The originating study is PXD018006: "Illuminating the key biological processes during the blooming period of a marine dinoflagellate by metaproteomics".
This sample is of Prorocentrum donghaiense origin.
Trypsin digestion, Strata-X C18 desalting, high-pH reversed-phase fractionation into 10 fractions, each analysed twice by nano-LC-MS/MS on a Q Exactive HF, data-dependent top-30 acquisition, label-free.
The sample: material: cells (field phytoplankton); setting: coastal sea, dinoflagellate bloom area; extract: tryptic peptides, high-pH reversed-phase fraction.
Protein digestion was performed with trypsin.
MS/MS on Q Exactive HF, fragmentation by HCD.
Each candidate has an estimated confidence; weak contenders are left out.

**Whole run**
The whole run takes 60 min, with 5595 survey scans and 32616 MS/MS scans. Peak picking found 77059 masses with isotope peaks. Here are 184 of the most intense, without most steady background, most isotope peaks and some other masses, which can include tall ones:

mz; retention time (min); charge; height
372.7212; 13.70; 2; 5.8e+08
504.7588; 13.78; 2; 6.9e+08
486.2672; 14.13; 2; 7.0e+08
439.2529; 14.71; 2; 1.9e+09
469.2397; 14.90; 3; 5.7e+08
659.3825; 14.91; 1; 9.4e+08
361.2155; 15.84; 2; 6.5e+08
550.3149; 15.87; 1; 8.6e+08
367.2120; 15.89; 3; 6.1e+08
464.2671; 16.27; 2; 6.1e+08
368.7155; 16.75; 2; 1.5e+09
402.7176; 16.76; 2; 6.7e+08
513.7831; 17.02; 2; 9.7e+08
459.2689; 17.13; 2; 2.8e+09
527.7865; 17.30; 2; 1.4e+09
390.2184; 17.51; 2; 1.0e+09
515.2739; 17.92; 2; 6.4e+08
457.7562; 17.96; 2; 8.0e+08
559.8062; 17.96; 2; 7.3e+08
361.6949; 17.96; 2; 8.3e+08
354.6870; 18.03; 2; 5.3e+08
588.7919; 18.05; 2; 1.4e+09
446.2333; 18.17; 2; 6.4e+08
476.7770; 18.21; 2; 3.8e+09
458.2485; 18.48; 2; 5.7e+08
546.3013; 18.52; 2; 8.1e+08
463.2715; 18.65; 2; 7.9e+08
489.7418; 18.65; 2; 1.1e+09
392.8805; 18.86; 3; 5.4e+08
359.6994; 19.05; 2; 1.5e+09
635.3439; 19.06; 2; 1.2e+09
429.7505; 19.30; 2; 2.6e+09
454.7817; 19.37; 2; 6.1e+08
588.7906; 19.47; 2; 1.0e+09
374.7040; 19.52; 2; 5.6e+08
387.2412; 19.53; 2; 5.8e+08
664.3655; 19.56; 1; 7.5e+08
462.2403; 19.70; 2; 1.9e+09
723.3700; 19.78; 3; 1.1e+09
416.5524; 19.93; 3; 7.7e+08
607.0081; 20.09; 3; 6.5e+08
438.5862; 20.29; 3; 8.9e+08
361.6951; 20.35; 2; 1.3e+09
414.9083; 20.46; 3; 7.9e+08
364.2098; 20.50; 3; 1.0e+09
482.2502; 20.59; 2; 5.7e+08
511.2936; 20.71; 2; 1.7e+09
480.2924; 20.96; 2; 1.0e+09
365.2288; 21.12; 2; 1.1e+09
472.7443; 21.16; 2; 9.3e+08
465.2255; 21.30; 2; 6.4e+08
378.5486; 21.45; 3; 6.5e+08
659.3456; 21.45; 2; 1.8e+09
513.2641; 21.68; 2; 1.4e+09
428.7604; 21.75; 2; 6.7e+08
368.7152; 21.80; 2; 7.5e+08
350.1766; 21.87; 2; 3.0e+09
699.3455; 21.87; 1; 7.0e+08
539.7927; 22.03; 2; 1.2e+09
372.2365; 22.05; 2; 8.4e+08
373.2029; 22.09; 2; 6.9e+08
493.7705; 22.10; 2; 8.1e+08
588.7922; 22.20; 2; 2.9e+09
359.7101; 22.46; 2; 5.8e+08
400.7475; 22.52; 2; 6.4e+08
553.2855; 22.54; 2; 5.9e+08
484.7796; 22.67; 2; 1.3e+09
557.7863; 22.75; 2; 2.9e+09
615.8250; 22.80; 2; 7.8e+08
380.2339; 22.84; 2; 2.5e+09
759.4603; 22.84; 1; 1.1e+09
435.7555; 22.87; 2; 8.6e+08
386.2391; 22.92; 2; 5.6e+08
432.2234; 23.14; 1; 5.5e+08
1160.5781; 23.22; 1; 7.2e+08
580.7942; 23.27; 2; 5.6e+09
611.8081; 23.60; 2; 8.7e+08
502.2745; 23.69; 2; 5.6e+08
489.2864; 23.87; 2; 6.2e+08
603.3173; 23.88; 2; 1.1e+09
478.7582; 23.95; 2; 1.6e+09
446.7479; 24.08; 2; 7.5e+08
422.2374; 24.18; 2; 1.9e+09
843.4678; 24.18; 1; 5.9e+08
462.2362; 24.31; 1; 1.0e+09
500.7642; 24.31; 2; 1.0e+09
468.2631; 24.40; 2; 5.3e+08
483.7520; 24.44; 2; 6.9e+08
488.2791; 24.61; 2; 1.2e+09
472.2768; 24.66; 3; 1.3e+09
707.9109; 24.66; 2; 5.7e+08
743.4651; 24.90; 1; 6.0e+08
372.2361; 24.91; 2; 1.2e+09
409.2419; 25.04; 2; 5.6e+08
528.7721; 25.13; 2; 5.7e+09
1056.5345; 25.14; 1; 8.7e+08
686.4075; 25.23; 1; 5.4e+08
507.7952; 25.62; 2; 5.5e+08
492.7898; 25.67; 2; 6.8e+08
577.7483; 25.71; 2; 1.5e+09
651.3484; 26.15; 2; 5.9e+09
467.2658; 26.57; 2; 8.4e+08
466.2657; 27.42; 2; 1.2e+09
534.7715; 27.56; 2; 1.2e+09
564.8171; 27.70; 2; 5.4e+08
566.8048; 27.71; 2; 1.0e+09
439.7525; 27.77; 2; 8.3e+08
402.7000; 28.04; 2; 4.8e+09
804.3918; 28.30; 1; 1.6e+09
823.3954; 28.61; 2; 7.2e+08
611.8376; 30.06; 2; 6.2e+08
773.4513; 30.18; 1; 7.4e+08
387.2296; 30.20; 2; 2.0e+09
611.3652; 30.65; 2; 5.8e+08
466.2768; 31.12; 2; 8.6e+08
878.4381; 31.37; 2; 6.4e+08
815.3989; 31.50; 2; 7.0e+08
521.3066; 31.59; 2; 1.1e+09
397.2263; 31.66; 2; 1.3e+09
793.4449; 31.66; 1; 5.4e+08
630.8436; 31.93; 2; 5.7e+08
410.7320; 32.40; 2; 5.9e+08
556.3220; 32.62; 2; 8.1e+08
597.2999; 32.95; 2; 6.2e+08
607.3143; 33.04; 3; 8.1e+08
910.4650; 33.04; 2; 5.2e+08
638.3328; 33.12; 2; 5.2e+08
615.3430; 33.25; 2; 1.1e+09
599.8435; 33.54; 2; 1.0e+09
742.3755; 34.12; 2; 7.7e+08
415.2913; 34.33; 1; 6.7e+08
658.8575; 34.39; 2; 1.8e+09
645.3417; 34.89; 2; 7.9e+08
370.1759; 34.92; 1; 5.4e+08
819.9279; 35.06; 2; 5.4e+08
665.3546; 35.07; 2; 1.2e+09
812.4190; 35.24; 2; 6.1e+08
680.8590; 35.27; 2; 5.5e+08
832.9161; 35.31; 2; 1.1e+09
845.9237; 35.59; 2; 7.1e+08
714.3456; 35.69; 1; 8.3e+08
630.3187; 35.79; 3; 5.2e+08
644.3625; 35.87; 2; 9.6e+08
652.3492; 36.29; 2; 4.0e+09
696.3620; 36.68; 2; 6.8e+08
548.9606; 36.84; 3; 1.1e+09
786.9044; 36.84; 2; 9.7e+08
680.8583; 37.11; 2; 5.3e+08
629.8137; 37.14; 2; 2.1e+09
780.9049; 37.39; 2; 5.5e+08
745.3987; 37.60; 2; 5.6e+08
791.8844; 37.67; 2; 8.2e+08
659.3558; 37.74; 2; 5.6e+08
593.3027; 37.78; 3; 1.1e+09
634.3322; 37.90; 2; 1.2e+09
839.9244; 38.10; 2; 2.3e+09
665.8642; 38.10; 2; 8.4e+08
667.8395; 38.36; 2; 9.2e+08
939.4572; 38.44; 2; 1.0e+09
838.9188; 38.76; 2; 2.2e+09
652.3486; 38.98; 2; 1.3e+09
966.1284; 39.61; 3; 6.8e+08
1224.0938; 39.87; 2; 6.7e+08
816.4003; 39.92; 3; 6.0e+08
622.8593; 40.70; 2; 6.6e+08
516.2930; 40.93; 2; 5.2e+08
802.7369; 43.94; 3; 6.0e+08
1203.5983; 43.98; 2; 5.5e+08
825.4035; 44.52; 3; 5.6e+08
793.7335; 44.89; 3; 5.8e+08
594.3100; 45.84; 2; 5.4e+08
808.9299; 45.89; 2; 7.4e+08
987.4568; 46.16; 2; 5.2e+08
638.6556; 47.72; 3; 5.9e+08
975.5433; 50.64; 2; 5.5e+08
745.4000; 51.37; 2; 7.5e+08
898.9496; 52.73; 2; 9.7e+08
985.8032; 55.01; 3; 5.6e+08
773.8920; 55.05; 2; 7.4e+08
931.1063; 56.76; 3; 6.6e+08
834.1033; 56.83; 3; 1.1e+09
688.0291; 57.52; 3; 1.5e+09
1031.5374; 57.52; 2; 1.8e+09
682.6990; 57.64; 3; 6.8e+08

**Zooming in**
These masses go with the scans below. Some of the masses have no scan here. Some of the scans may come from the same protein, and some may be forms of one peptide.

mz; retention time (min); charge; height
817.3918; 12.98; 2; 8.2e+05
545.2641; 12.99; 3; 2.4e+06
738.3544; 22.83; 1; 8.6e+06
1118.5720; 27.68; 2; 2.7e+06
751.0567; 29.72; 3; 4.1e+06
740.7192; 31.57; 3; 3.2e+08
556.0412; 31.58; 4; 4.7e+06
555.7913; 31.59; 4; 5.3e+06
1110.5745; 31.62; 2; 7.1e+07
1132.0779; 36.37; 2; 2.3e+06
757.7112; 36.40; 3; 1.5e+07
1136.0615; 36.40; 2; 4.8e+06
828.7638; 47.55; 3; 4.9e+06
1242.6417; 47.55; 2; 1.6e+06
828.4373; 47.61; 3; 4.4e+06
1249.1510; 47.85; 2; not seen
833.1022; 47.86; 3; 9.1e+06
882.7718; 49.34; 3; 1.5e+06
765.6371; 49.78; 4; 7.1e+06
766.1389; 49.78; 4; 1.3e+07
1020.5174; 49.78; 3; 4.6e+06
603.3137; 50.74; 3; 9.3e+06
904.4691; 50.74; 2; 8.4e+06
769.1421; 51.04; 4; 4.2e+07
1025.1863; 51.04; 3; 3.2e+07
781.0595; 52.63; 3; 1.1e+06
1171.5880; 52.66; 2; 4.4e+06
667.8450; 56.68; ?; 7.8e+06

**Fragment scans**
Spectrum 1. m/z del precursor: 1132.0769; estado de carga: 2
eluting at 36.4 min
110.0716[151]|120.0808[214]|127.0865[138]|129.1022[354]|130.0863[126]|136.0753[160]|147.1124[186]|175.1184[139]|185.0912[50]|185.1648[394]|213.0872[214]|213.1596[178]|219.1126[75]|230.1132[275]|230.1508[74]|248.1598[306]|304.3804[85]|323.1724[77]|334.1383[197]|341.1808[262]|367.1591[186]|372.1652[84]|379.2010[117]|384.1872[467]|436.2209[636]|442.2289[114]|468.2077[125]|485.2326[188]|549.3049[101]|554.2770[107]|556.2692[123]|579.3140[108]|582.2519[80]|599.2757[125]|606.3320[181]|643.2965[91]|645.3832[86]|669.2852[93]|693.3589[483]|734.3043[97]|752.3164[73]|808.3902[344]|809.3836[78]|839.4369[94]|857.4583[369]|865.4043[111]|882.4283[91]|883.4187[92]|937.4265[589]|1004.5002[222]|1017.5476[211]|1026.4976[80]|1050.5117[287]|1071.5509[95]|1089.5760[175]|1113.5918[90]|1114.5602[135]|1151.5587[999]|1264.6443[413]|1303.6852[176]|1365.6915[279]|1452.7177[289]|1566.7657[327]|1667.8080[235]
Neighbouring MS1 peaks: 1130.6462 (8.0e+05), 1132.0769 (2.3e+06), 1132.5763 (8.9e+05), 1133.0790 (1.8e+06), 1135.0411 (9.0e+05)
Best match: IVPDK[Carbamyl]TNSTITIEDSGIGMTK
Confidence: strong
Identified fragments:
129.1022: y1-H2O
130.0863: y1-NH3
147.1124: y1
185.0912: internal PD-CO
185.1648: a2
213.0872: internal PD
213.1596: b2
230.1508: y2-H2O
248.1598: y2
379.2010: y3
384.1872: internal PDK[Carbamyl]
436.2209: y4
485.2326: internal PDK[Carbamyl]T
549.3049: y5
579.3140: b5-NH3
599.2757: internal PDK[Carbamyl]TN
606.3320: y6
693.3589: y7
808.3902: y8
937.4265: y9
1050.5117: y10
1151.5587: y11
1264.6443: y12
1365.6915: y13
1452.7177: y14
1566.7657: y15
1667.8080: y16

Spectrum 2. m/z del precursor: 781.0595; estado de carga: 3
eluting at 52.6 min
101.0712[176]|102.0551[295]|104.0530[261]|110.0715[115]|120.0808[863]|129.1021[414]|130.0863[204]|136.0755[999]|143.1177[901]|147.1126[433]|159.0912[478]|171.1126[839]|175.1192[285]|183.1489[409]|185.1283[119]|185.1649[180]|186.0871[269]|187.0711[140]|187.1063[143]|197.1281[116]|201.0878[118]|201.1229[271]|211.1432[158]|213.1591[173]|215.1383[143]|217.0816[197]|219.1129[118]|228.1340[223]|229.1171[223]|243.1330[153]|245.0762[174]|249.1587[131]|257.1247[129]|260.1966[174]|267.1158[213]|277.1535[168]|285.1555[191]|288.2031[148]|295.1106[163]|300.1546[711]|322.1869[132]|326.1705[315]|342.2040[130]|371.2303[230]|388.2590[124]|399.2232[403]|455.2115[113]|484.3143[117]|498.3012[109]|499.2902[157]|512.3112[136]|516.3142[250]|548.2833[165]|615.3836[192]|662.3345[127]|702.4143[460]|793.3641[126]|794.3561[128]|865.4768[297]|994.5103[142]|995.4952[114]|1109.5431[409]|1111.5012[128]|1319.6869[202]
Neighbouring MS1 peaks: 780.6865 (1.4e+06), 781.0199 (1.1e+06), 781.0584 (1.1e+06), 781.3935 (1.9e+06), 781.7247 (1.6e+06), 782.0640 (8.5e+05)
Best match: GLEVLYMTDPIDEYSVQQLK
Confidence: very strong
Identified fragments:
101.0712: imm. Q
102.0551: imm. E
104.0530: imm. M
129.1021: y1-H2O
130.0863: y1-NH3
136.0755: imm. Y
143.1177: a2
147.1126: y1
171.1126: b2
183.1489: internal PI-CO
185.1649: internal VL-CO
187.1063: internal SV
201.1229: internal EV-CO
211.1432: internal PI
213.1591: internal VL
215.1383: internal LE-CO
217.0816: internal TD
228.1340: internal VQ
229.1171: internal EV
243.1330: internal LE
245.0762: internal DE
249.1587: internal LY-CO
257.1247: internal QQ
260.1966: y2
267.1158: internal YM-CO
277.1535: internal LY
295.1106: internal YM
300.1546: b3
326.1705: internal DPI
342.2040: internal LEV
371.2303: y3-NH3
388.2590: y3
399.2232: b4
455.2115: internal PIDE
484.3143: a5
498.3012: y4-H2O
499.2902: y4-NH3
512.3112: b5
516.3142: y4
615.3836: y5
702.4143: y6
865.4768: y7
994.5103: y8
1109.5431: y9
1319.6869: y11

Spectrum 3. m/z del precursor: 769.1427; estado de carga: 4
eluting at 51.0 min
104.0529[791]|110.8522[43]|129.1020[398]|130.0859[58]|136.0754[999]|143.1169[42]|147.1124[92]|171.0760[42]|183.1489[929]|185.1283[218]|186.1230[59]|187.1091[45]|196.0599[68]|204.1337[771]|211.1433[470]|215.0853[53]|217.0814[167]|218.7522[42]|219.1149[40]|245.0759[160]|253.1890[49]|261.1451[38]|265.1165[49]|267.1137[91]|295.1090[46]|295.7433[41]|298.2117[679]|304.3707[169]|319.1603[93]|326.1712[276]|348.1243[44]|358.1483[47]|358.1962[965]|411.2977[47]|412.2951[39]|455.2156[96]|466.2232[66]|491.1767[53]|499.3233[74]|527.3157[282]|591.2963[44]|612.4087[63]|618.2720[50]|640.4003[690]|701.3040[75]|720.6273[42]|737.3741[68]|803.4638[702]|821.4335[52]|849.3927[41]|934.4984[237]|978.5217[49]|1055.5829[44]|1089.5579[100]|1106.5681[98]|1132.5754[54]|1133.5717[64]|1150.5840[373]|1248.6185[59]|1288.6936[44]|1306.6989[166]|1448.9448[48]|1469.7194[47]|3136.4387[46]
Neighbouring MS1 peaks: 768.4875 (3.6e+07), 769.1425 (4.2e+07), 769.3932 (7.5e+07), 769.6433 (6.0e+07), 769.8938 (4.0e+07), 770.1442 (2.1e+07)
Best match: KGLEVLYMTDPIDEYTVQQLKE[Methyl]FDGK
Confidence: weak
Other contenders: KGLEVLYMTDPIDEYTVQQLK[Methyl]EFDGK (weak)
These differ only in where the modification sits.
Identified fragments under the best match:
104.0529: imm. M
129.1020: y1-H2O
130.0859: y1-NH3
136.0754: imm. Y
147.1124: y1
183.1489: internal PI-CO
186.1230: b2
187.1091: y2-NH3
204.1337: y2
211.1433: internal PI
217.0814: internal TD
245.0759: internal DE
265.1165: internal YT
267.1137: internal YM-CO
295.1090: internal YM
319.1603: y3
326.1712: internal DPI
466.2232: y4
499.3233: a5
527.3157: b5
612.4087: a6
618.2720: internal PIDEY
640.4003: b6
737.3741: y6
803.4638: b7
934.4984: b8
978.5217: y8
1089.5579: y9-NH3
1132.5754: b10-H2O
1133.5717: b10-H2O isotope
1150.5840: b10
1288.6936: y11-H2O
1306.6989: y11

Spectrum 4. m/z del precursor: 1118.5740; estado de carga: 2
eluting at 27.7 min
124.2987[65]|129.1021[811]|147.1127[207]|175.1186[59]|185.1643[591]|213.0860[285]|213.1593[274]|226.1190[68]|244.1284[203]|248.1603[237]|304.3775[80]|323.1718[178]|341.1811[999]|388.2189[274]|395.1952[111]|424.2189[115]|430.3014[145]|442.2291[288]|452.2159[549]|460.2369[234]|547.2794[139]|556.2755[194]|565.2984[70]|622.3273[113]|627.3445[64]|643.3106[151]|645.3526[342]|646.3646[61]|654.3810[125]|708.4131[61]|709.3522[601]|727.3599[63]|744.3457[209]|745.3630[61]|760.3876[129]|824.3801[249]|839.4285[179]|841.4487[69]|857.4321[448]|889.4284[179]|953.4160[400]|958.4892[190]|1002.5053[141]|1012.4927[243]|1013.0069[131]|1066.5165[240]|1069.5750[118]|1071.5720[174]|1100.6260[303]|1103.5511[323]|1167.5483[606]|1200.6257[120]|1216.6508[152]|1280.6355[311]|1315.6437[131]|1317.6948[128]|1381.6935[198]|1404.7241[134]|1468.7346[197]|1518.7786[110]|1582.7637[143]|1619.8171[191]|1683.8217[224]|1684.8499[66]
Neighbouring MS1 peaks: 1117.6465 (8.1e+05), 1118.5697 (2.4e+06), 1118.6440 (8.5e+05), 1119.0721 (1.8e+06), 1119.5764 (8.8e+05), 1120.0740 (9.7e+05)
Relative to scan 1, the neutral mass is about 27.01 Da lighter. Recurring here: that scan's b2, y1 and y2.
Best match: IVPDKTNSTITIEDSGIGM[Oxidation]TK
Confidence: very strong
Identified fragments:
129.1021: y1-H2O
147.1127: y1
185.1643: a2
213.0860: internal PD
213.1593: b2
244.1284: internal DK
248.1603: y2
341.1811: internal PDK
388.2189: y4-CH4SO
395.1952: y3
442.2291: internal PDKT
452.2159: y4
556.2755: internal PDKTN
565.2984: y5
622.3273: y6
645.3526: y7-CH4SO
654.3810: b6
709.3522: y7
760.3876: y8-CH4SO
824.3801: y8
889.4284: y9-CH4SO
953.4160: y9
1002.5053: y10-CH4SO
1012.4927: y19²⁺
1066.5165: y10
1069.5750: b10
1103.5511: y11-CH4SO
1167.5483: y11
1280.6355: y12
1317.6948: y13-CH4SO
1381.6935: y13
1404.7241: y14-CH4SO
1468.7346: y14
1582.7637: y15
1619.8171: y16-CH4SO
1683.8217: y16

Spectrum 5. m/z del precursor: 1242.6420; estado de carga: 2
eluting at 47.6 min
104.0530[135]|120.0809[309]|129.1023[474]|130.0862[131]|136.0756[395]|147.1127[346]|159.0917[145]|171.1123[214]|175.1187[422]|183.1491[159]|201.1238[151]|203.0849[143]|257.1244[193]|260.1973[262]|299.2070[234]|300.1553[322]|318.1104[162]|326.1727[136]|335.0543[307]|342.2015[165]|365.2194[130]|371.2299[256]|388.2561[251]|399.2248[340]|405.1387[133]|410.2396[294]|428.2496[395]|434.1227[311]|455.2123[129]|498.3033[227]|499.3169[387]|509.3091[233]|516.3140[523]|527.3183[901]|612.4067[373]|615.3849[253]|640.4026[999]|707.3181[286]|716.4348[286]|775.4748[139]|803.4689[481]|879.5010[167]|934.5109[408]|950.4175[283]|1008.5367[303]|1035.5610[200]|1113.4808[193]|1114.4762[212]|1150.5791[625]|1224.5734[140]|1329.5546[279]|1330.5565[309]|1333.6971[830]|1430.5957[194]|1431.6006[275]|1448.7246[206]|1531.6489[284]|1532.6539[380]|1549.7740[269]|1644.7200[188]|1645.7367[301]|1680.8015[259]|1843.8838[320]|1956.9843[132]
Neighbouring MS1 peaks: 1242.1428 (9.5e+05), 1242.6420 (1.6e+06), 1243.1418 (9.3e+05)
Best match: KGLEVLYMTDPIDEYTVQQLK via the M+1 peak
Confidence: very strong
Identified fragments:
104.0530: imm. M
129.1023: y1-H2O
130.0862: y1-NH3
136.0756: imm. Y
147.1127: y1
171.1123: internal GL
201.1238: internal TV
257.1244: internal QQ
260.1973: y2
299.2070: b3
300.1553: internal GLE
326.1727: internal DPI
342.2015: internal LEV
371.2299: y3-NH3
388.2561: y3
399.2248: internal GLEV
410.2396: b4-H2O
428.2496: b4
455.2123: internal PIDE
498.3033: y4-H2O
509.3091: b5-H2O
516.3140: y4
527.3183: b5
612.4067: a6
615.3849: y5
640.4026: b6
716.4348: y6
775.4748: a7
803.4689: b7
879.5010: y7
934.5109: b8
1008.5367: y8
1035.5610: b9
1150.5791: b10
1333.6971: y11
1448.7246: y12
1549.7740: y13
1680.8015: y14
1843.8838: y15
1956.9843: y16

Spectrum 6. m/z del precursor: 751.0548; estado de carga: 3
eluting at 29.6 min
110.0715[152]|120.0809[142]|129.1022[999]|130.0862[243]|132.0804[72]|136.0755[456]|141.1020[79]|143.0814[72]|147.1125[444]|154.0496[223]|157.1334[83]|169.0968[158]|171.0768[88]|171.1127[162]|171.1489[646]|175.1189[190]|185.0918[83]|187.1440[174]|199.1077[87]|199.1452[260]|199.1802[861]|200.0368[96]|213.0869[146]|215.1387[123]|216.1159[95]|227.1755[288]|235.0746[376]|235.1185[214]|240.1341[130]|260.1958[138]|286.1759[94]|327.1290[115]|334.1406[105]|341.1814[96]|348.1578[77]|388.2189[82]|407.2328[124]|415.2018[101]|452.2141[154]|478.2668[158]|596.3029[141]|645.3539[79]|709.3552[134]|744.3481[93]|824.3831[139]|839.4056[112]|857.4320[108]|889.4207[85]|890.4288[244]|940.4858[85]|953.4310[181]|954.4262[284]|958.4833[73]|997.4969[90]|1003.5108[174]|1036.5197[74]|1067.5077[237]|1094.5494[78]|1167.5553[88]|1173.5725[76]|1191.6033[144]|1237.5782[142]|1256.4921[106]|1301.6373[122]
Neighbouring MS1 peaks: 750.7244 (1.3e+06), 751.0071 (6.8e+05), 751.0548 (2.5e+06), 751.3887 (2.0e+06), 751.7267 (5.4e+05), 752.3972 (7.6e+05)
Best match: IIPDKTNSTITIEDSGIGM[Oxidation]TK via the M+1 peak
Confidence: moderate
Other contenders: IIPDKTN[Deamidated]STITIEDSGIGM[Oxidation]TK (very weak)
The extra dalton could be deamidation or an isotope peak.
Identified fragments under the best match:
129.1022: y1-H2O
130.0862: y1-NH3
147.1125: y1
199.1802: a2
227.1755: b2
341.1814: internal PDK
388.2189: y4-CH4SO
452.2141: y4
645.3539: y7-CH4SO
709.3552: y7
824.3831: y8
889.4207: y9-CH4SO
890.4288: y9-CH4SO isotope
953.4310: y9
954.4262: y9 isotope
1167.5553: y11

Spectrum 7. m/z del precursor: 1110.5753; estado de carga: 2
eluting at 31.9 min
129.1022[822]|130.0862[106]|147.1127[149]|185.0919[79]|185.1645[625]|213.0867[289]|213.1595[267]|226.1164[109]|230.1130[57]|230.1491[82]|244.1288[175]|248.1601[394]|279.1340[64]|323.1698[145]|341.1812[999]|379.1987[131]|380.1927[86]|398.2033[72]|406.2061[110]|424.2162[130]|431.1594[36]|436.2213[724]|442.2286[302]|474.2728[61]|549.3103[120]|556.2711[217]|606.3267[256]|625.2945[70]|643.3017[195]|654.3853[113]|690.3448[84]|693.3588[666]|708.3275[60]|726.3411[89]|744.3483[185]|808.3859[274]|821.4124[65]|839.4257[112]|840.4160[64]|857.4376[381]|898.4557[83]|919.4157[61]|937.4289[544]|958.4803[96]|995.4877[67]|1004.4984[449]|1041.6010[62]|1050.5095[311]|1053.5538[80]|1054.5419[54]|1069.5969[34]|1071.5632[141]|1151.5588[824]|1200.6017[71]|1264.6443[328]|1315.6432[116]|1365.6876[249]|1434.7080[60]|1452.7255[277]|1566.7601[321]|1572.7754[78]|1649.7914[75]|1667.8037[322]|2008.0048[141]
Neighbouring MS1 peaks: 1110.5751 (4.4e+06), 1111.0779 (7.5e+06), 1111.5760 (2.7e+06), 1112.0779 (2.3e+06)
Against scan 4, this peptide measures about 16.00 Da lighter. Shared peaks include that scan's b2, b6, b10, y1 and y2. Shifted by that mass: scan 4's y3 to 379.1987, y4 to 436.2213, y5 to 549.3103, y6 to 606.3267, y7 to 693.3588.
Best match: IVPDKTNSTITIEDSGIGMTK
Confidence: very strong
Identified fragments:
129.1022: y1-H2O
130.0862: y1-NH3
147.1127: y1
185.0919: internal PD-CO
185.1645: a2
213.0867: internal PD
213.1595: b2
230.1491: y2-H2O
244.1288: internal DK
248.1601: y2
341.1812: internal PDK
379.1987: y3
436.2213: y4
442.2286: internal PDKT
549.3103: y5
556.2711: internal PDKTN
606.3267: y6
643.3017: internal PDKTNS
654.3853: b6
693.3588: y7
808.3859: y8
898.4557: y17²⁺
919.4157: y9-H2O
937.4289: y9
995.4877: y19-H2O²⁺
1004.4984: y19²⁺
1050.5095: y10
1069.5969: b10
1151.5588: y11
1264.6443: y12
1365.6876: y13
1434.7080: y14-H2O
1452.7255: y14
1566.7601: y15
1649.7914: y16-H2O
1667.8037: y16
2008.0048: y19

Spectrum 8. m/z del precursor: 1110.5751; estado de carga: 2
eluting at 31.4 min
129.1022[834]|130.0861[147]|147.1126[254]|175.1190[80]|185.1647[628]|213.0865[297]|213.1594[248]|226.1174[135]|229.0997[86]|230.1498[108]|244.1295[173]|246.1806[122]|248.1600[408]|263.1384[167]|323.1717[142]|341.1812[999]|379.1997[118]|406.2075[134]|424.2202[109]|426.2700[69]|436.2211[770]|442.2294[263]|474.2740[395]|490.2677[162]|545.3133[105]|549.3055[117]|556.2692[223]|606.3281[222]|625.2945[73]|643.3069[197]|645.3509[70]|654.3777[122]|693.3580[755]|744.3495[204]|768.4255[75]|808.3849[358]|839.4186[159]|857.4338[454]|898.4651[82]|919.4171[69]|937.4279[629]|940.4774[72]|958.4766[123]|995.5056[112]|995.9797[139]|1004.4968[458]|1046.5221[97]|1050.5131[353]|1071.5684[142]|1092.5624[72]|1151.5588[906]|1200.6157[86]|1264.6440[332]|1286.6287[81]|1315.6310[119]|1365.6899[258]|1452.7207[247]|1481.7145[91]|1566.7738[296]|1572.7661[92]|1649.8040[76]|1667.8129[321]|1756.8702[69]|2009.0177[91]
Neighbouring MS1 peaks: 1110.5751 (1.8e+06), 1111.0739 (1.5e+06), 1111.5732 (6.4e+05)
The same precursor as scan 7. Recurring here: scan 7's y11, y12, y13, y14, y15, y16, y17²⁺ and y19²⁺.
Best match: IVPDKTNSTITIEDSGIGMTK
Confidence: very strong
Identified fragments:
129.1022: y1-H2O
130.0861: y1-NH3
147.1126: y1
185.1647: a2
213.0865: internal PD
213.1594: b2
230.1498: y2-H2O
244.1295: internal DK
248.1600: y2
341.1812: internal PDK
379.1997: y3
436.2211: y4
442.2294: internal PDKT
549.3055: y5
556.2692: internal PDKTN
606.3281: y6
643.3069: internal PDKTNS
654.3777: b6
693.3580: y7
768.4255: b7
808.3849: y8
898.4651: y17²⁺
919.4171: y9-H2O
937.4279: y9
995.9797: y19-NH3²⁺
1004.4968: y19²⁺
1050.5131: y10
1151.5588: y11
1264.6440: y12
1365.6899: y13
1452.7207: y14
1566.7738: y15
1649.8040: y16-H2O
1667.8129: y16

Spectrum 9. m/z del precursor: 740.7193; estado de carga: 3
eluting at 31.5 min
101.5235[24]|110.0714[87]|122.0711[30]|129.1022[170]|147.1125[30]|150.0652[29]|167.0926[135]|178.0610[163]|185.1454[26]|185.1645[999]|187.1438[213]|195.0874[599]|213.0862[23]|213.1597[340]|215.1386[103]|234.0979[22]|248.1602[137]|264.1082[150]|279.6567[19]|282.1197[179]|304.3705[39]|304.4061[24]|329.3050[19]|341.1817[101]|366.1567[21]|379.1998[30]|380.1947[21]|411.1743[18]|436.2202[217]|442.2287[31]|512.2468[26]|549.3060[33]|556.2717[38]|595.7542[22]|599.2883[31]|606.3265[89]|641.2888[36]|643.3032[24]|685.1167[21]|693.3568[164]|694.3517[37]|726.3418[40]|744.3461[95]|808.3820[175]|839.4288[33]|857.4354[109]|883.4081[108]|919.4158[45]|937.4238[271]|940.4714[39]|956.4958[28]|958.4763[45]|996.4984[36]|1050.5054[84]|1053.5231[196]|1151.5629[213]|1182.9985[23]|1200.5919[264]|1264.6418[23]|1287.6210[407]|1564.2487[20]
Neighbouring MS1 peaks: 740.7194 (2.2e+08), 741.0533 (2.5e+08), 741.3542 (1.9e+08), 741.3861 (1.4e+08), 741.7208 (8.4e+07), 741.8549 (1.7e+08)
The same neutral mass as scan 7, at another charge and at about the same time. Recurring here: scan 7's y5, y6, y7, y8, y9, y10, y11 and y12.
Best match: IVPDKTNSTITIEDSGIGMTK
Confidence: very strong
Identified fragments:
129.1022: y1-H2O
147.1125: y1
185.1645: a2
187.1438: internal TI-CO
213.0862: internal PD
213.1597: b2
215.1386: internal TI
248.1602: y2
341.1817: internal PDK
379.1998: y3
436.2202: y4
442.2287: internal PDKT
549.3060: y5
556.2717: internal PDKTN
606.3265: y6
643.3032: internal PDKTNS
693.3568: y7
808.3820: y8
919.4158: y9-H2O
937.4238: y9
956.4958: b9
1050.5054: y10
1151.5629: y11
1264.6418: y12

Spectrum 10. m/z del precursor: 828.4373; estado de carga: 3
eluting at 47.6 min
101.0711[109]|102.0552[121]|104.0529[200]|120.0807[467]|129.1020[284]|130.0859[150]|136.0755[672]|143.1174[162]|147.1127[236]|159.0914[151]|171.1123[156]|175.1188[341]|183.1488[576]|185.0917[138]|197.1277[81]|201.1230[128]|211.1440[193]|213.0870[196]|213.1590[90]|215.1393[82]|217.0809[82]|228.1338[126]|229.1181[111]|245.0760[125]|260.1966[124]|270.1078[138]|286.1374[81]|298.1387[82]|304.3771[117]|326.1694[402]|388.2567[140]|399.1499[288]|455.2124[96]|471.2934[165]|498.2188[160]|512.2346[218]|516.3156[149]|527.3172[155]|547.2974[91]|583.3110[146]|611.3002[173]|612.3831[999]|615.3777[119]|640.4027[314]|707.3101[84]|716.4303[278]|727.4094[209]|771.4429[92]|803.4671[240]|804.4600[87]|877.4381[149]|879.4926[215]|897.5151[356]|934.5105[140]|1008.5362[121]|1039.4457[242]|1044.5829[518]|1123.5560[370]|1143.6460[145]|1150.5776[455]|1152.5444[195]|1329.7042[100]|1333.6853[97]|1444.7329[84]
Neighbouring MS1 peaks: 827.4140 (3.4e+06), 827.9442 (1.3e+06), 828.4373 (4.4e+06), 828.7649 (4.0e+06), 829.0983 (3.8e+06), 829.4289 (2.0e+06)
Best match: unknown

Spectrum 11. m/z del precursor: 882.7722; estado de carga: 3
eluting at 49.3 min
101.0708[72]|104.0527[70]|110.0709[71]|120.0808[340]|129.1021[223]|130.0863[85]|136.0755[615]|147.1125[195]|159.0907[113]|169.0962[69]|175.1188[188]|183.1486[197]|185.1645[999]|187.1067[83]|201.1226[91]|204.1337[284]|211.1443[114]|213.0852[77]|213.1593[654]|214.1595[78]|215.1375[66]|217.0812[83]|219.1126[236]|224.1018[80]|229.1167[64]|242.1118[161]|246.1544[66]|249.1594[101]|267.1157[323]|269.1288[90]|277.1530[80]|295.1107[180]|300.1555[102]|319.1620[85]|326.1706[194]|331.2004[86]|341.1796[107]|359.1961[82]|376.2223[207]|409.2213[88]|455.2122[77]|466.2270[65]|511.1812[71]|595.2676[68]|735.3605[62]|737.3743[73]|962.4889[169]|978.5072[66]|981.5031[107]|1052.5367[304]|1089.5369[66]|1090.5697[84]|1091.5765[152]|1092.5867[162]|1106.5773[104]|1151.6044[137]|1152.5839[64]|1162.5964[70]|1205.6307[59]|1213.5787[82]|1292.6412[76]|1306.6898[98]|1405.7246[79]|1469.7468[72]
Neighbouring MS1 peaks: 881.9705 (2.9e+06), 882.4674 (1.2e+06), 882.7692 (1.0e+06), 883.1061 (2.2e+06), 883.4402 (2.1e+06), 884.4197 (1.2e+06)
Best match: no peptide assigned

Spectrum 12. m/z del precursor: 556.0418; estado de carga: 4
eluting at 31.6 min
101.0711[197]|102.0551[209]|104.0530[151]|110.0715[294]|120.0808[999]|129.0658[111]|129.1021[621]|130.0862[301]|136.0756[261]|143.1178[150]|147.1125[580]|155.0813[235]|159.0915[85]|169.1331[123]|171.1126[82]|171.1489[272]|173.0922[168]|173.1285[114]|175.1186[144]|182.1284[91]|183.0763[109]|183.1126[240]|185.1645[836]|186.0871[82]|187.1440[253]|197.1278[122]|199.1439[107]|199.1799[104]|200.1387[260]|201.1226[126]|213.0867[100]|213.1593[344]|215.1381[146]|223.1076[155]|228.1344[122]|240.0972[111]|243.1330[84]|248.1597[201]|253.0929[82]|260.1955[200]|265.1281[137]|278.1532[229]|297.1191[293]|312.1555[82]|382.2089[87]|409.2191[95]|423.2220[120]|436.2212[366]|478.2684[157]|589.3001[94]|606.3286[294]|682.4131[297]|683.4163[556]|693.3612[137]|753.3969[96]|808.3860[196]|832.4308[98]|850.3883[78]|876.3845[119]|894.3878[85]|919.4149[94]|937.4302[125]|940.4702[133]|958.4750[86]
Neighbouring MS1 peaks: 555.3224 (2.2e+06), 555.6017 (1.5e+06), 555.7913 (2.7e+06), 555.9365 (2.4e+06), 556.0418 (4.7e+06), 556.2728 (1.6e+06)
Best match: IVPDKTNSTITIEDSGIGMTK via the M+1 peak
Confidence: strong
Identified fragments:
102.0551: imm. E
104.0530: imm. M
129.1021: y1-H2O
130.0862: y1-NH3
147.1125: y1
185.1645: a2
213.1593: b2
228.1344: internal GIG
248.1597: y2
312.1555: internal VPD
436.2212: y4
589.3001: y6-NH3
606.3286: y6
693.3612: y7
808.3860: y8
919.4149: y9-H2O
937.4302: y9

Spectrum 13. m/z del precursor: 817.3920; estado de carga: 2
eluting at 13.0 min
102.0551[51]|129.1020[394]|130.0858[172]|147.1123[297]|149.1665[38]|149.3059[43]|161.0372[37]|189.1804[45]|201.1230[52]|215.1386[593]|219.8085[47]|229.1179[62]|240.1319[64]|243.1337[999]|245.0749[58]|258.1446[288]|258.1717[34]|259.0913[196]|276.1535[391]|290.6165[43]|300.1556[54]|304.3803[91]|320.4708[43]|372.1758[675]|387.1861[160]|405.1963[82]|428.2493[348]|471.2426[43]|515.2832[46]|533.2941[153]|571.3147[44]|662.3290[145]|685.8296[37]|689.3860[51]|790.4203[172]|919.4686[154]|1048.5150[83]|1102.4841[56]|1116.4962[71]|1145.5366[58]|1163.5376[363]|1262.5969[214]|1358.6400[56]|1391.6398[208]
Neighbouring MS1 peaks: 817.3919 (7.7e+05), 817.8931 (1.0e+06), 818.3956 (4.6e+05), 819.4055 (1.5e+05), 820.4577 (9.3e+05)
Best match: IEEVDEEKEKEEK
Confidence: very strong
Identified fragments:
102.0551: imm. E
129.1020: y1-H2O
130.0858: y1-NH3
147.1123: y1
201.1230: internal EV-CO
215.1386: a2
229.1179: internal EV
243.1337: b2
245.0749: internal DE
258.1446: y2-H2O
259.0913: internal EE
276.1535: y2
372.1758: b3
387.1861: y3-H2O
405.1963: y3
471.2426: b4
515.2832: y4-H2O
533.2941: y4
662.3290: y5
790.4203: y6
919.4686: y7
1048.5150: y8
1145.5366: y9-H2O
1163.5376: y9
1262.5969: y10
1358.6400: b11
1391.6398: y11

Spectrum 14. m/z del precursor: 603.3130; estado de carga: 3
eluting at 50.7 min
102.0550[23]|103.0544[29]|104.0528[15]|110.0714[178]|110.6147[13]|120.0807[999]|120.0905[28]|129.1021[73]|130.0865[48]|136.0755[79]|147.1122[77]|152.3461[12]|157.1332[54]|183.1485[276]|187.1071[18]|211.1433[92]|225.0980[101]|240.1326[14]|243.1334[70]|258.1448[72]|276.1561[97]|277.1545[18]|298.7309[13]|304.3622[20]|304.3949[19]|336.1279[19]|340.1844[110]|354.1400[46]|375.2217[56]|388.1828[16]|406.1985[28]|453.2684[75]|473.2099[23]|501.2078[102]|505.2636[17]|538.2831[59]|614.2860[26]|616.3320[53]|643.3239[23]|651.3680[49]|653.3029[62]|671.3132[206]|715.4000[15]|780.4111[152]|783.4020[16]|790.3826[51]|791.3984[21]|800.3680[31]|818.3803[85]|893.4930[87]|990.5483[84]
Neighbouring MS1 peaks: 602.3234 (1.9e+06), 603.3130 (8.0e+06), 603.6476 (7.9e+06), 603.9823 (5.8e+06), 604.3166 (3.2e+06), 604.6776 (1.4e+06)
Best match: HSEFIGFPIELYVEK
Confidence: very strong
Identified fragments:
102.0550: imm. E
110.0714: imm. H
120.0807: imm. F
129.1021: y1-H2O
130.0865: y1-NH3
136.0755: imm. Y
147.1122: y1
183.1485: internal PI-CO
211.1433: internal PI
225.0980: b2
243.1334: internal IE
258.1448: y2-H2O
276.1561: y2
277.1545: internal LY
336.1279: b3-H2O
340.1844: internal PIE
354.1400: b3
375.2217: y3
388.1828: internal ELY-H2O
406.1985: internal ELY
453.2684: internal PIEL
473.2099: a4
501.2078: b4
505.2636: internal ELYV
538.2831: y4
614.2860: b5
616.3320: internal PIELY
651.3680: y5
653.3029: b6-H2O
671.3132: b6
715.4000: internal PIELYV
780.4111: y6
790.3826: a7
800.3680: b7-H2O
818.3803: b7
893.4930: y7
990.5483: y8

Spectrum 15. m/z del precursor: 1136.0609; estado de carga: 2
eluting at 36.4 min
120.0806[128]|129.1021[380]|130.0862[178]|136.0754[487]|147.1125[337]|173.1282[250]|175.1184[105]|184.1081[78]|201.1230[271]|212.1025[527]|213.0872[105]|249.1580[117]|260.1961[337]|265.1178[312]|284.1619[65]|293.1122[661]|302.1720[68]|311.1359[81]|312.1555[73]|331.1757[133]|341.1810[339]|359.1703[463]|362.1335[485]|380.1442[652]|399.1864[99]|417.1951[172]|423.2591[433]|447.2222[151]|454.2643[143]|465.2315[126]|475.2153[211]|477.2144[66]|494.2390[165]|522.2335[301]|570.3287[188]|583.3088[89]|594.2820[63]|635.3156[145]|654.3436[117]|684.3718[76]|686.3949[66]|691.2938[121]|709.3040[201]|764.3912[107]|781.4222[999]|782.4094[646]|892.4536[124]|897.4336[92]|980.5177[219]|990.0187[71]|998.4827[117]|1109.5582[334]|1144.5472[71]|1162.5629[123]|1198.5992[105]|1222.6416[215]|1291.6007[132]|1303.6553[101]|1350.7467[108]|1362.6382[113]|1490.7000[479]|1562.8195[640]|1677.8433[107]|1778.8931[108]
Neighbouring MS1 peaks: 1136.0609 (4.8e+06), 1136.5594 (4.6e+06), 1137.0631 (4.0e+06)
Best match: YESITDPDKIEAQPNFYIK
Confidence: very strong
Identified fragments:
120.0806: imm. F
129.1021: y1-H2O
130.0862: y1-NH3
136.0754: imm. Y
147.1125: y1
173.1282: internal SI-CO
184.1081: internal PN-CO
201.1230: internal SI
212.1025: internal PN
213.0872: internal DP
260.1961: y2
265.1178: a2
284.1619: internal SIT-H2O
293.1122: b2
302.1720: internal SIT
311.1359: internal FY
341.1810: internal PDK
359.1703: internal PNF
362.1335: b3-H2O
380.1442: b3
417.1951: internal SITD
423.2591: y3
454.2643: internal PDKI
475.2153: b4-H2O
522.2335: internal PNFY
570.3287: y4
583.3088: internal PDKIE
635.3156: internal PNFYI
654.3436: internal PDKIEA
684.3718: y5
691.2938: b6-H2O
709.3040: b6
764.3912: y6-NH3
781.4222: y6
892.4536: y7-NH3
980.5177: y8
1109.5582: y9
1144.5472: b10-H2O
1162.5629: b10
1222.6416: y10
1291.6007: b11
1350.7467: y11
1362.6382: b12
1490.7000: b13
1562.8195: y13
1677.8433: y14
1778.8931: y15

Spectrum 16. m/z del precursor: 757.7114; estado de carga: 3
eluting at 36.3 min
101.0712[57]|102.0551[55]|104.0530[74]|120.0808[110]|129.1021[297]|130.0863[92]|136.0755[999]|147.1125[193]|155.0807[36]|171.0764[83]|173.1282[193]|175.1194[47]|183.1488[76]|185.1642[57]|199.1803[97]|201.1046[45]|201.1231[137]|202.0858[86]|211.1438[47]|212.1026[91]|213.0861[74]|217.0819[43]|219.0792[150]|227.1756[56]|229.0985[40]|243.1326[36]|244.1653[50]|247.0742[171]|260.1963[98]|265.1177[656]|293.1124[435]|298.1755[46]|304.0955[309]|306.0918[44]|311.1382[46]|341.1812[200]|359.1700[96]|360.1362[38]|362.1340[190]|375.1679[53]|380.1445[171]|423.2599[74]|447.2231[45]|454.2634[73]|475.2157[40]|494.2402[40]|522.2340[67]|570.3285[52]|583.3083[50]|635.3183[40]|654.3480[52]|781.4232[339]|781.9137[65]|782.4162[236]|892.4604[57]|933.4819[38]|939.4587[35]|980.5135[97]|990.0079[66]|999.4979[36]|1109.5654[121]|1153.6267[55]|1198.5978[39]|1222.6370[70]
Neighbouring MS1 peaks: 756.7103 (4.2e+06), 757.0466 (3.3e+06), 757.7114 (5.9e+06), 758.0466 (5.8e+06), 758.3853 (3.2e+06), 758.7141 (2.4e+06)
The same neutral mass as scan 15, in a different charge state and at about the same time. The peaks in common include that scan's y1, y2, y3, y4, y6, y8, y9 and y10.
Best match: YESITDPDKIEAQPNFYIK
Confidence: very strong
Identified fragments:
101.0712: imm. Q
102.0551: imm. E
120.0808: imm. F
129.1021: y1-H2O
130.0863: y1-NH3
136.0755: imm. Y
147.1125: y1
173.1282: internal SI-CO
201.1231: internal SI
212.1026: internal PN
213.0861: internal DP
217.0819: internal ES
243.1326: internal IE
260.1963: y2
265.1177: a2
293.1124: b2
311.1382: internal FY
341.1812: internal PDK
359.1700: internal PNF
362.1340: b3-H2O
380.1445: b3
423.2599: y3
454.2634: internal PDKI
475.2157: b4-H2O
522.2340: internal PNFY
570.3285: y4
583.3083: internal PDKIE
635.3183: internal PNFYI
654.3480: internal PDKIEA
781.4232: y6
781.9137: y13²⁺
892.4604: y7-NH3
980.5135: y8
990.0079: y17²⁺
1109.5654: y9
1222.6370: y10

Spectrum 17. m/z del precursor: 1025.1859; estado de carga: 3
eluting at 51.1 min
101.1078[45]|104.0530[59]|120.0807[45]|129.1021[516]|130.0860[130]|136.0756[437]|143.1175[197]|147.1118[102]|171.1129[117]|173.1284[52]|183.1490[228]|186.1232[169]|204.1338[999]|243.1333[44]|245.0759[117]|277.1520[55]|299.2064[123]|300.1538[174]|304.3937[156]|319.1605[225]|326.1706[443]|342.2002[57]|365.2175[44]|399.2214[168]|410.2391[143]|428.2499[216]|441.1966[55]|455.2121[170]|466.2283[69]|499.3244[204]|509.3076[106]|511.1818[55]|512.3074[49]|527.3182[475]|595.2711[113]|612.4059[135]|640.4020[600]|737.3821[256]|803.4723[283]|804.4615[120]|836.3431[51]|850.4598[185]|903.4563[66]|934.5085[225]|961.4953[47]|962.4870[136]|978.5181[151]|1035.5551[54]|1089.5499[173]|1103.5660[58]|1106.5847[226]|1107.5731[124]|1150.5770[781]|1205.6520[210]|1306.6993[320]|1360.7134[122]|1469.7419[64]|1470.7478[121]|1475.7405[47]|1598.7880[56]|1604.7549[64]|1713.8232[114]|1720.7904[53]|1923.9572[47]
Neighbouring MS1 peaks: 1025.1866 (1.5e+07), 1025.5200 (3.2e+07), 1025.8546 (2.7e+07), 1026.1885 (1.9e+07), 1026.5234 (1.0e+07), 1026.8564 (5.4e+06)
Best match: KGLEVLYMTDPIDEYTVQQLK[Methyl]EFDGK
Confidence: strong
Identified fragments:
101.1078: a1
104.0530: imm. M
120.0807: imm. F
129.1021: y1-H2O
130.0860: y1-NH3
136.0756: imm. Y
143.1175: internal GL-CO
147.1118: y1
171.1129: internal GL
186.1232: b2
204.1338: y2
243.1333: internal LE
245.0759: internal DE
277.1520: internal LY
299.2064: b3
300.1538: internal GLE
319.1605: y3
326.1706: internal DPI
342.2002: internal LEV
399.2214: internal GLEV
410.2391: b4-H2O
428.2499: b4
441.1966: internal DPID
455.2121: internal PIDE
466.2283: y4
499.3244: a5
509.3076: b5-H2O
511.1818: internal YMTD
527.3182: b5
595.2711: y5
612.4059: a6
640.4020: b6
737.3821: y6
803.4723: b7
850.4598: y7
934.5085: b8
961.4953: y8-NH3
962.4870: y16²⁺
978.5181: y8
1035.5551: b9
1089.5499: y9-NH3
1106.5847: y9
1150.5770: b10
1205.6520: y10
1306.6993: y11
1360.7134: b12
1469.7419: y12
1475.7405: b13
1598.7880: y13
1713.8232: y14
1923.9572: y16

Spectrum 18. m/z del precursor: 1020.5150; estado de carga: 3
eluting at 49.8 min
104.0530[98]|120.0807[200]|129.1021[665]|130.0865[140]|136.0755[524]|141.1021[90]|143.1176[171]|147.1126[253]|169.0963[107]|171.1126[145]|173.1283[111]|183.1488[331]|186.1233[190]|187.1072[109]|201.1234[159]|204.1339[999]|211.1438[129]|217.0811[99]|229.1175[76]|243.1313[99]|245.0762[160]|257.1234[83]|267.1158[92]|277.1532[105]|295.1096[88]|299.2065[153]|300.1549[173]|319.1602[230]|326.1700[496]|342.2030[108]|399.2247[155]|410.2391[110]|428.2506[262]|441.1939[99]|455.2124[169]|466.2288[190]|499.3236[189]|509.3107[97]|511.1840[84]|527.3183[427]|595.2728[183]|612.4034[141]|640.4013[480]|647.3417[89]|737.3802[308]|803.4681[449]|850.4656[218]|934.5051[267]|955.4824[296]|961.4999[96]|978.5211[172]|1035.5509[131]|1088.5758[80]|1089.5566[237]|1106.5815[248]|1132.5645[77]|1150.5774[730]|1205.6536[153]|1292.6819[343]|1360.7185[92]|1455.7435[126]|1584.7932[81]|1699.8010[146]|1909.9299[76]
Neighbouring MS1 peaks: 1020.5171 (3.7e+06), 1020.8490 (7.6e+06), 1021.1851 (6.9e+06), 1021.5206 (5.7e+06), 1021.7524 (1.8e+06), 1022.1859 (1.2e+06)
Compared with scan 17, the neutral mass is about 14.01 Da lighter. The peaks in common include that scan's b9, b10, b12, y1, y2, y3, y4 and y5. Shifted by that mass, divided by the ion's charge: scan 17's y11 to 1292.6819, y12 to 1455.7435, y13 to 1584.7932, y14 to 1699.8010, y16²⁺ to 955.4824.
Best match: KGLEVLYMTDPIDEYTVQQLKEFDGK
Confidence: very strong
Identified fragments:
104.0530: imm. M
120.0807: imm. F
129.1021: y1-H2O
130.0865: y1-NH3
136.0755: imm. Y
141.1021: b3-H2O²⁺
143.1176: internal GL-CO
147.1126: y1
169.0963: b2-NH3
171.1126: internal GL
173.1283: internal TV-CO
183.1488: internal PI-CO
186.1233: b2
187.1072: y2-NH3
201.1234: internal TV
204.1339: y2
211.1438: internal PI
217.0811: internal TD
229.1175: internal EV
243.1313: internal LE
245.0762: internal DE
257.1234: internal QQ
267.1158: internal YM-CO
277.1532: internal LY
295.1096: internal YM
299.2065: b3
300.1549: internal GLE
319.1602: y3
326.1700: internal DPI
342.2030: internal LEV
399.2247: internal GLEV
410.2391: b4-H2O
428.2506: b4
441.1939: internal DPID
455.2124: internal PIDE
466.2288: y4
499.3236: a5
509.3107: b5-H2O
511.1840: internal YMTD
527.3183: b5
595.2728: y5
612.4034: a6
640.4013: b6
803.4681: b7
934.5051: b8
955.4824: y16²⁺
1035.5509: b9
1132.5645: b10-H2O
1150.5774: b10
1292.6819: y11
1360.7185: b12
1455.7435: y12
1584.7932: y13
1699.8010: y14

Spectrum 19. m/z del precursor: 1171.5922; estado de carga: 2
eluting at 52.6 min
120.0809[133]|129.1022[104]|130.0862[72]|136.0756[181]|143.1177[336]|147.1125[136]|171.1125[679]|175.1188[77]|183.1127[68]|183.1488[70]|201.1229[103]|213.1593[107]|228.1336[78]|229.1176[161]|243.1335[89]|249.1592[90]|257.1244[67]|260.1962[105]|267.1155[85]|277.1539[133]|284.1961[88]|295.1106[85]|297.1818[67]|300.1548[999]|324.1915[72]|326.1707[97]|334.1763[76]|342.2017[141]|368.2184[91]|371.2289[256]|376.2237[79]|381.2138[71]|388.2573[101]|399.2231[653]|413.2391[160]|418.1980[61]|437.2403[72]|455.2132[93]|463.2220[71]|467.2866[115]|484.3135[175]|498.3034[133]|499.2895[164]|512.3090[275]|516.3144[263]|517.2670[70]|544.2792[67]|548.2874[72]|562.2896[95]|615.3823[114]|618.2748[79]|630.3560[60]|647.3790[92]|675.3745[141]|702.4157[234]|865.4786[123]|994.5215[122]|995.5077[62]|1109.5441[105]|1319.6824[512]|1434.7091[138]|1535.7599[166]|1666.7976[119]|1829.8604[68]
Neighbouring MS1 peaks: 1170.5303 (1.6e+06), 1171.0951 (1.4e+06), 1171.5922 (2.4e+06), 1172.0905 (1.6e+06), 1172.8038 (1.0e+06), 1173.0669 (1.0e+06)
Best match: GLEVLYMTDPIDEYSVQQLK via the M+1 peak
Confidence: very strong
Identified fragments:
129.1022: y1-H2O
130.0862: y1-NH3
136.0756: imm. Y
143.1177: a2
147.1125: y1
171.1125: b2
201.1229: internal EV-CO
213.1593: internal VL
228.1336: internal VQ
229.1176: internal EV
243.1335: internal LE
249.1592: internal LY-CO
257.1244: internal QQ
260.1962: y2
267.1155: internal YM-CO
277.1539: internal LY
295.1106: internal YM
300.1548: b3
324.1915: internal LEV-H2O
326.1707: internal DPI
342.2017: internal LEV
371.2289: y3-NH3
376.2237: internal VLY
381.2138: b4-H2O
388.2573: y3
399.2231: b4
455.2132: internal PIDE
484.3135: a5
498.3034: y4-H2O
499.2895: y4-NH3
512.3090: b5
516.3144: y4
615.3823: y5
618.2748: internal PIDEY
647.3790: a6
675.3745: b6
702.4157: y6
865.4786: y7
994.5215: y8
1109.5441: y9
1319.6824: y11
1434.7091: y12
1535.7599: y13
1666.7976: y14
1829.8604: y15

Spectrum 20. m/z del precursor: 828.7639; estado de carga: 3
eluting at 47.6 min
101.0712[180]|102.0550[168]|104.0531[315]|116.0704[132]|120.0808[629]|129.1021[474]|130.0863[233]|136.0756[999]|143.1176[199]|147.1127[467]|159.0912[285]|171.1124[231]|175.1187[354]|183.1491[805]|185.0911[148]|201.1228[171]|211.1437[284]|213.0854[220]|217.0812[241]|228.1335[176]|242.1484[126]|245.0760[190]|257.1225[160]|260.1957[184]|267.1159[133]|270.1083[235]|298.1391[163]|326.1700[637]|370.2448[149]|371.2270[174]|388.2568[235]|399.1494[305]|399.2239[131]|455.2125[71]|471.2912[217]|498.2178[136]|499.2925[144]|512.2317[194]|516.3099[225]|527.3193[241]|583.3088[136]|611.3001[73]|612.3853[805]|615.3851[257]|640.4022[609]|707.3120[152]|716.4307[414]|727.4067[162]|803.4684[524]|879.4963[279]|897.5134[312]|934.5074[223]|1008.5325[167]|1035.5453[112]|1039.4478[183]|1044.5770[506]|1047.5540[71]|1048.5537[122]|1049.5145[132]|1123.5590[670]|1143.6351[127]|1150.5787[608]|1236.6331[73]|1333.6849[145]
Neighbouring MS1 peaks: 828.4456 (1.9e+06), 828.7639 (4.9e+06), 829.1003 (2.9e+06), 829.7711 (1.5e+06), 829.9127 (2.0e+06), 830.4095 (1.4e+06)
Best match: KGLEVLYMTDPIDEYTVQQLK via the M+1 peak
Confidence: very strong
Identified fragments:
101.0712: imm. Q
102.0550: imm. E
104.0531: imm. M
129.1021: y1-H2O
130.0863: y1-NH3
136.0756: imm. Y
143.1176: internal GL-CO
147.1127: y1
171.1124: internal GL
183.1491: internal PI-CO
185.0911: internal DP-CO
201.1228: internal TV
211.1437: internal PI
213.0854: internal DP
217.0812: internal TD
228.1335: internal VQ
242.1484: internal QL
245.0760: internal DE
257.1225: internal QQ
260.1957: y2
326.1700: internal DPI
370.2448: y3-H2O
371.2270: y3-NH3
388.2568: y3
399.2239: internal GLEV
455.2125: internal PIDE
499.2925: y4-NH3
516.3099: y4
527.3193: b5
615.3851: y5
640.4022: b6
716.4307: y6
803.4684: b7
879.4963: y7
934.5074: b8
1008.5325: y8
1035.5453: b9
1123.5590: y9
1150.5787: b10
1236.6331: y10
1333.6849: y11

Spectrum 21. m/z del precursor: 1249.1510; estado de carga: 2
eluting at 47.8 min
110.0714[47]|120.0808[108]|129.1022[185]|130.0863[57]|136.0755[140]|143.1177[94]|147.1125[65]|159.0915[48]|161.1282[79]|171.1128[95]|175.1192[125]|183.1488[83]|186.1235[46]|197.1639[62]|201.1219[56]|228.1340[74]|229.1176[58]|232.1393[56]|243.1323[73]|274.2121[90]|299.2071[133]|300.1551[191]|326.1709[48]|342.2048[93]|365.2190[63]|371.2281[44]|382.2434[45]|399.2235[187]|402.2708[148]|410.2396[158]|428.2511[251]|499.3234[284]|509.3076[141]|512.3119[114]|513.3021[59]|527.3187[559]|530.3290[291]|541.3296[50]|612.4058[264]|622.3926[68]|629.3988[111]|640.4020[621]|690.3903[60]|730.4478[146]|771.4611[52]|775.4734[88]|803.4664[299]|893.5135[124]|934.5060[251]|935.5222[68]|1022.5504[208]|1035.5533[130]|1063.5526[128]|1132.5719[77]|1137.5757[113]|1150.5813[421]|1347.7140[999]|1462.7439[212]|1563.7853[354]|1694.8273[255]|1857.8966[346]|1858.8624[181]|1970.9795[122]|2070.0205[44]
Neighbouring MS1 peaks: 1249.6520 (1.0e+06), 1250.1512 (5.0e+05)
Best match: none found

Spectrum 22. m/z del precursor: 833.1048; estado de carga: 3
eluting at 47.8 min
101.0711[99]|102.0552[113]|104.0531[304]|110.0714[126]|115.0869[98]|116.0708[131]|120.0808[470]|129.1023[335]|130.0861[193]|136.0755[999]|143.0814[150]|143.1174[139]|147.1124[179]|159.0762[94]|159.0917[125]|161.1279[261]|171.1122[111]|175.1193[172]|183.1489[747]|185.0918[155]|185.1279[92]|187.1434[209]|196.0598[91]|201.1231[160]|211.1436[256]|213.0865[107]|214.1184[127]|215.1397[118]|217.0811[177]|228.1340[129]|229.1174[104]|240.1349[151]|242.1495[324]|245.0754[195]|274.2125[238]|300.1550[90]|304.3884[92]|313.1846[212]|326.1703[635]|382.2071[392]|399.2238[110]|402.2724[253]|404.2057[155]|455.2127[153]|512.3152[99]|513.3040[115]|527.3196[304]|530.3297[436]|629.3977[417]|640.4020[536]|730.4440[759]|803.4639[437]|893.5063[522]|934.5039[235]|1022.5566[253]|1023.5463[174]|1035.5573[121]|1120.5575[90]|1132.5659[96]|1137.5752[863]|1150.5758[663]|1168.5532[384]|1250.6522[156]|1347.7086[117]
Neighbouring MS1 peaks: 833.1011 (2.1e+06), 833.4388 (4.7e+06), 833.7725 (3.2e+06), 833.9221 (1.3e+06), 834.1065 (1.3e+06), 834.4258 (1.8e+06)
Best match: unidentified

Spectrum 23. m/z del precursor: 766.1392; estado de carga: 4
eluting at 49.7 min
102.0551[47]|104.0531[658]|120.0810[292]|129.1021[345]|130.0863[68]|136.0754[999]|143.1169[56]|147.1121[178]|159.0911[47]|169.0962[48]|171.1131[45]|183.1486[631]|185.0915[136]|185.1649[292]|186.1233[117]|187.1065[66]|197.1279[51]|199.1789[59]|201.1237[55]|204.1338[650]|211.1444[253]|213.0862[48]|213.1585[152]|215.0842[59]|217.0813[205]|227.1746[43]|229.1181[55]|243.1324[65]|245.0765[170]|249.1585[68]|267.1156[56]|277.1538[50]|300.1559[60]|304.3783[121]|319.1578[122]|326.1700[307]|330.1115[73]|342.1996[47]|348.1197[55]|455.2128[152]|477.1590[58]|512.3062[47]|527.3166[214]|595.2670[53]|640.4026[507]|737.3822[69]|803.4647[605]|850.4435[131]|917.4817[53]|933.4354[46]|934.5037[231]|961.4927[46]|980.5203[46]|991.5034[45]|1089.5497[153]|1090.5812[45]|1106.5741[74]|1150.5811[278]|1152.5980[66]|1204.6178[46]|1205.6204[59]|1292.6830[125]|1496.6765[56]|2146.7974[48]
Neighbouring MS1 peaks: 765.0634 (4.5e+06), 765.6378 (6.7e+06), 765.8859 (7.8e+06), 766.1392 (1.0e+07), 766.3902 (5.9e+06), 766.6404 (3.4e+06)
Best match: KGLEVLYMTDPIDEYTVQQLKEFDGK via the M+2 peak
Confidence: strong
Identified fragments:
102.0551: imm. E
104.0531: imm. M
120.0810: imm. F
129.1021: y1-H2O
130.0863: y1-NH3
136.0754: imm. Y
143.1169: internal GL-CO
147.1121: y1
169.0962: b2-NH3
171.1131: internal GL
183.1486: internal PI-CO
185.0915: internal DP-CO
185.1649: internal VL-CO
186.1233: b2
187.1065: y2-NH3
201.1237: internal TV
204.1338: y2
211.1444: internal PI
213.0862: internal DP
213.1585: internal VL
217.0813: internal TD
229.1181: internal EV
243.1324: internal LE
245.0765: internal DE
249.1585: internal LY-CO
277.1538: internal LY
300.1559: internal GLE
319.1578: y3
326.1700: internal DPI
330.1115: internal MTD-H2O
342.1996: internal LEV
348.1197: internal MTD
455.2128: internal PIDE
527.3166: b5
595.2670: y5
640.4026: b6
803.4647: b7
917.4817: b8-NH3
934.5037: b8
1150.5811: b10
1292.6830: y11

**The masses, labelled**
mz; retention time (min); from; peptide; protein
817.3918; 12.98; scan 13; IEEVDEEKEKEEK; Histidine kinase/HSP90-like ATPase domain-containing protein (A0ABN9QPX7)
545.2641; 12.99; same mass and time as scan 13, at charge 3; IEEVDEEKEKEEK; Histidine kinase/HSP90-like ATPase domain-containing protein (A0ABN9QPX7)
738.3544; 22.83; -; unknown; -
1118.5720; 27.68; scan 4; IVPDKTNSTITIEDSGIGM[Oxidation]TK; Histidine kinase/HSP90-like ATPase domain-containing protein (A0ABN9QPX7)
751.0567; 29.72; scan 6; IIPDKTNSTITIEDSGIGM[Oxidation]TK via the M+1 peak (uncertain); a variant or close relative of Histidine kinase/HSP90-like ATPase domain-containing protein (A0ABN9QPX7)
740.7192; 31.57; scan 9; IVPDKTNSTITIEDSGIGMTK; Histidine kinase/HSP90-like ATPase domain-containing protein (A0ABN9QPX7)
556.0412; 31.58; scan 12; IVPDKTNSTITIEDSGIGMTK via the M+1 peak; Histidine kinase/HSP90-like ATPase domain-containing protein (A0ABN9QPX7)
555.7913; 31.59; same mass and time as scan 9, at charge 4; IVPDKTNSTITIEDSGIGMTK; Histidine kinase/HSP90-like ATPase domain-containing protein (A0ABN9QPX7)
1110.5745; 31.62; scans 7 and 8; IVPDKTNSTITIEDSGIGMTK; Histidine kinase/HSP90-like ATPase domain-containing protein (A0ABN9QPX7)
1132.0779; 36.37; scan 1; IVPDK[Carbamyl]TNSTITIEDSGIGMTK; Histidine kinase/HSP90-like ATPase domain-containing protein (A0ABN9QPX7)
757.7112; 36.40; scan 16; YESITDPDKIEAQPNFYIK; Histidine kinase/HSP90-like ATPase domain-containing protein (A0ABN9QPX7)
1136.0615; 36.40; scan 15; YESITDPDKIEAQPNFYIK; Histidine kinase/HSP90-like ATPase domain-containing protein (A0ABN9QPX7)
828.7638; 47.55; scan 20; KGLEVLYMTDPIDEYTVQQLK via the M+1 peak; Histidine kinase/HSP90-like ATPase domain-containing protein (A0ABN9QPX7)
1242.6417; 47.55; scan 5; KGLEVLYMTDPIDEYTVQQLK via the M+1 peak; Histidine kinase/HSP90-like ATPase domain-containing protein (A0ABN9QPX7)
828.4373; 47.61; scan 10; unknown; -
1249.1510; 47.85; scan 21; unknown; -
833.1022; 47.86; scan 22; unknown; -
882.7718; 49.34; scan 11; unknown; -
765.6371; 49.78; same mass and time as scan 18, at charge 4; KGLEVLYMTDPIDEYTVQQLKEFDGK; Histidine kinase/HSP90-like ATPase domain-containing protein (A0ABN9QPX7)
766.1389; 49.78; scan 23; KGLEVLYMTDPIDEYTVQQLKEFDGK via the M+2 peak; Histidine kinase/HSP90-like ATPase domain-containing protein (A0ABN9QPX7)
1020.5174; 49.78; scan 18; KGLEVLYMTDPIDEYTVQQLKEFDGK; Histidine kinase/HSP90-like ATPase domain-containing protein (A0ABN9QPX7)
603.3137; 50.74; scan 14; HSEFIGFPIELYVEK; Histidine kinase/HSP90-like ATPase domain-containing protein (A0ABN9QPX7)
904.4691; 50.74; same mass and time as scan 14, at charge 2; HSEFIGFPIELYVEK; Histidine kinase/HSP90-like ATPase domain-containing protein (A0ABN9QPX7)
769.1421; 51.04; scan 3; KGLEVLYMTDPIDEYTVQQLKE[Methyl]FDGK (site uncertain); Histidine kinase/HSP90-like ATPase domain-containing protein (A0ABN9QPX7)
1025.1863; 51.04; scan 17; KGLEVLYMTDPIDEYTVQQLK[Methyl]EFDGK; Histidine kinase/HSP90-like ATPase domain-containing protein (A0ABN9QPX7)
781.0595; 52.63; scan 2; GLEVLYMTDPIDEYSVQQLK; a variant or close relative of Histidine kinase/HSP90-like ATPase domain-containing protein (A0ABN9QPX7)
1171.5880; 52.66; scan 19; GLEVLYMTDPIDEYSVQQLK via the M+1 peak; a variant or close relative of Histidine kinase/HSP90-like ATPase domain-containing protein (A0ABN9QPX7)
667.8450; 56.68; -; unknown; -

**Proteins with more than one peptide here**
- Scans 1, 2, 3, 4, 5, 6, 7, 8, 9, 12, 13, 14, 15, 16, 17, 18, 19, 20 and 23: 8 peptides of Histidine kinase/HSP90-like ATPase domain-containing protein (PCOR1329_LOCUS13902, A0ABN9QPX7, Prorocentrum cordatum) or of its close relatives.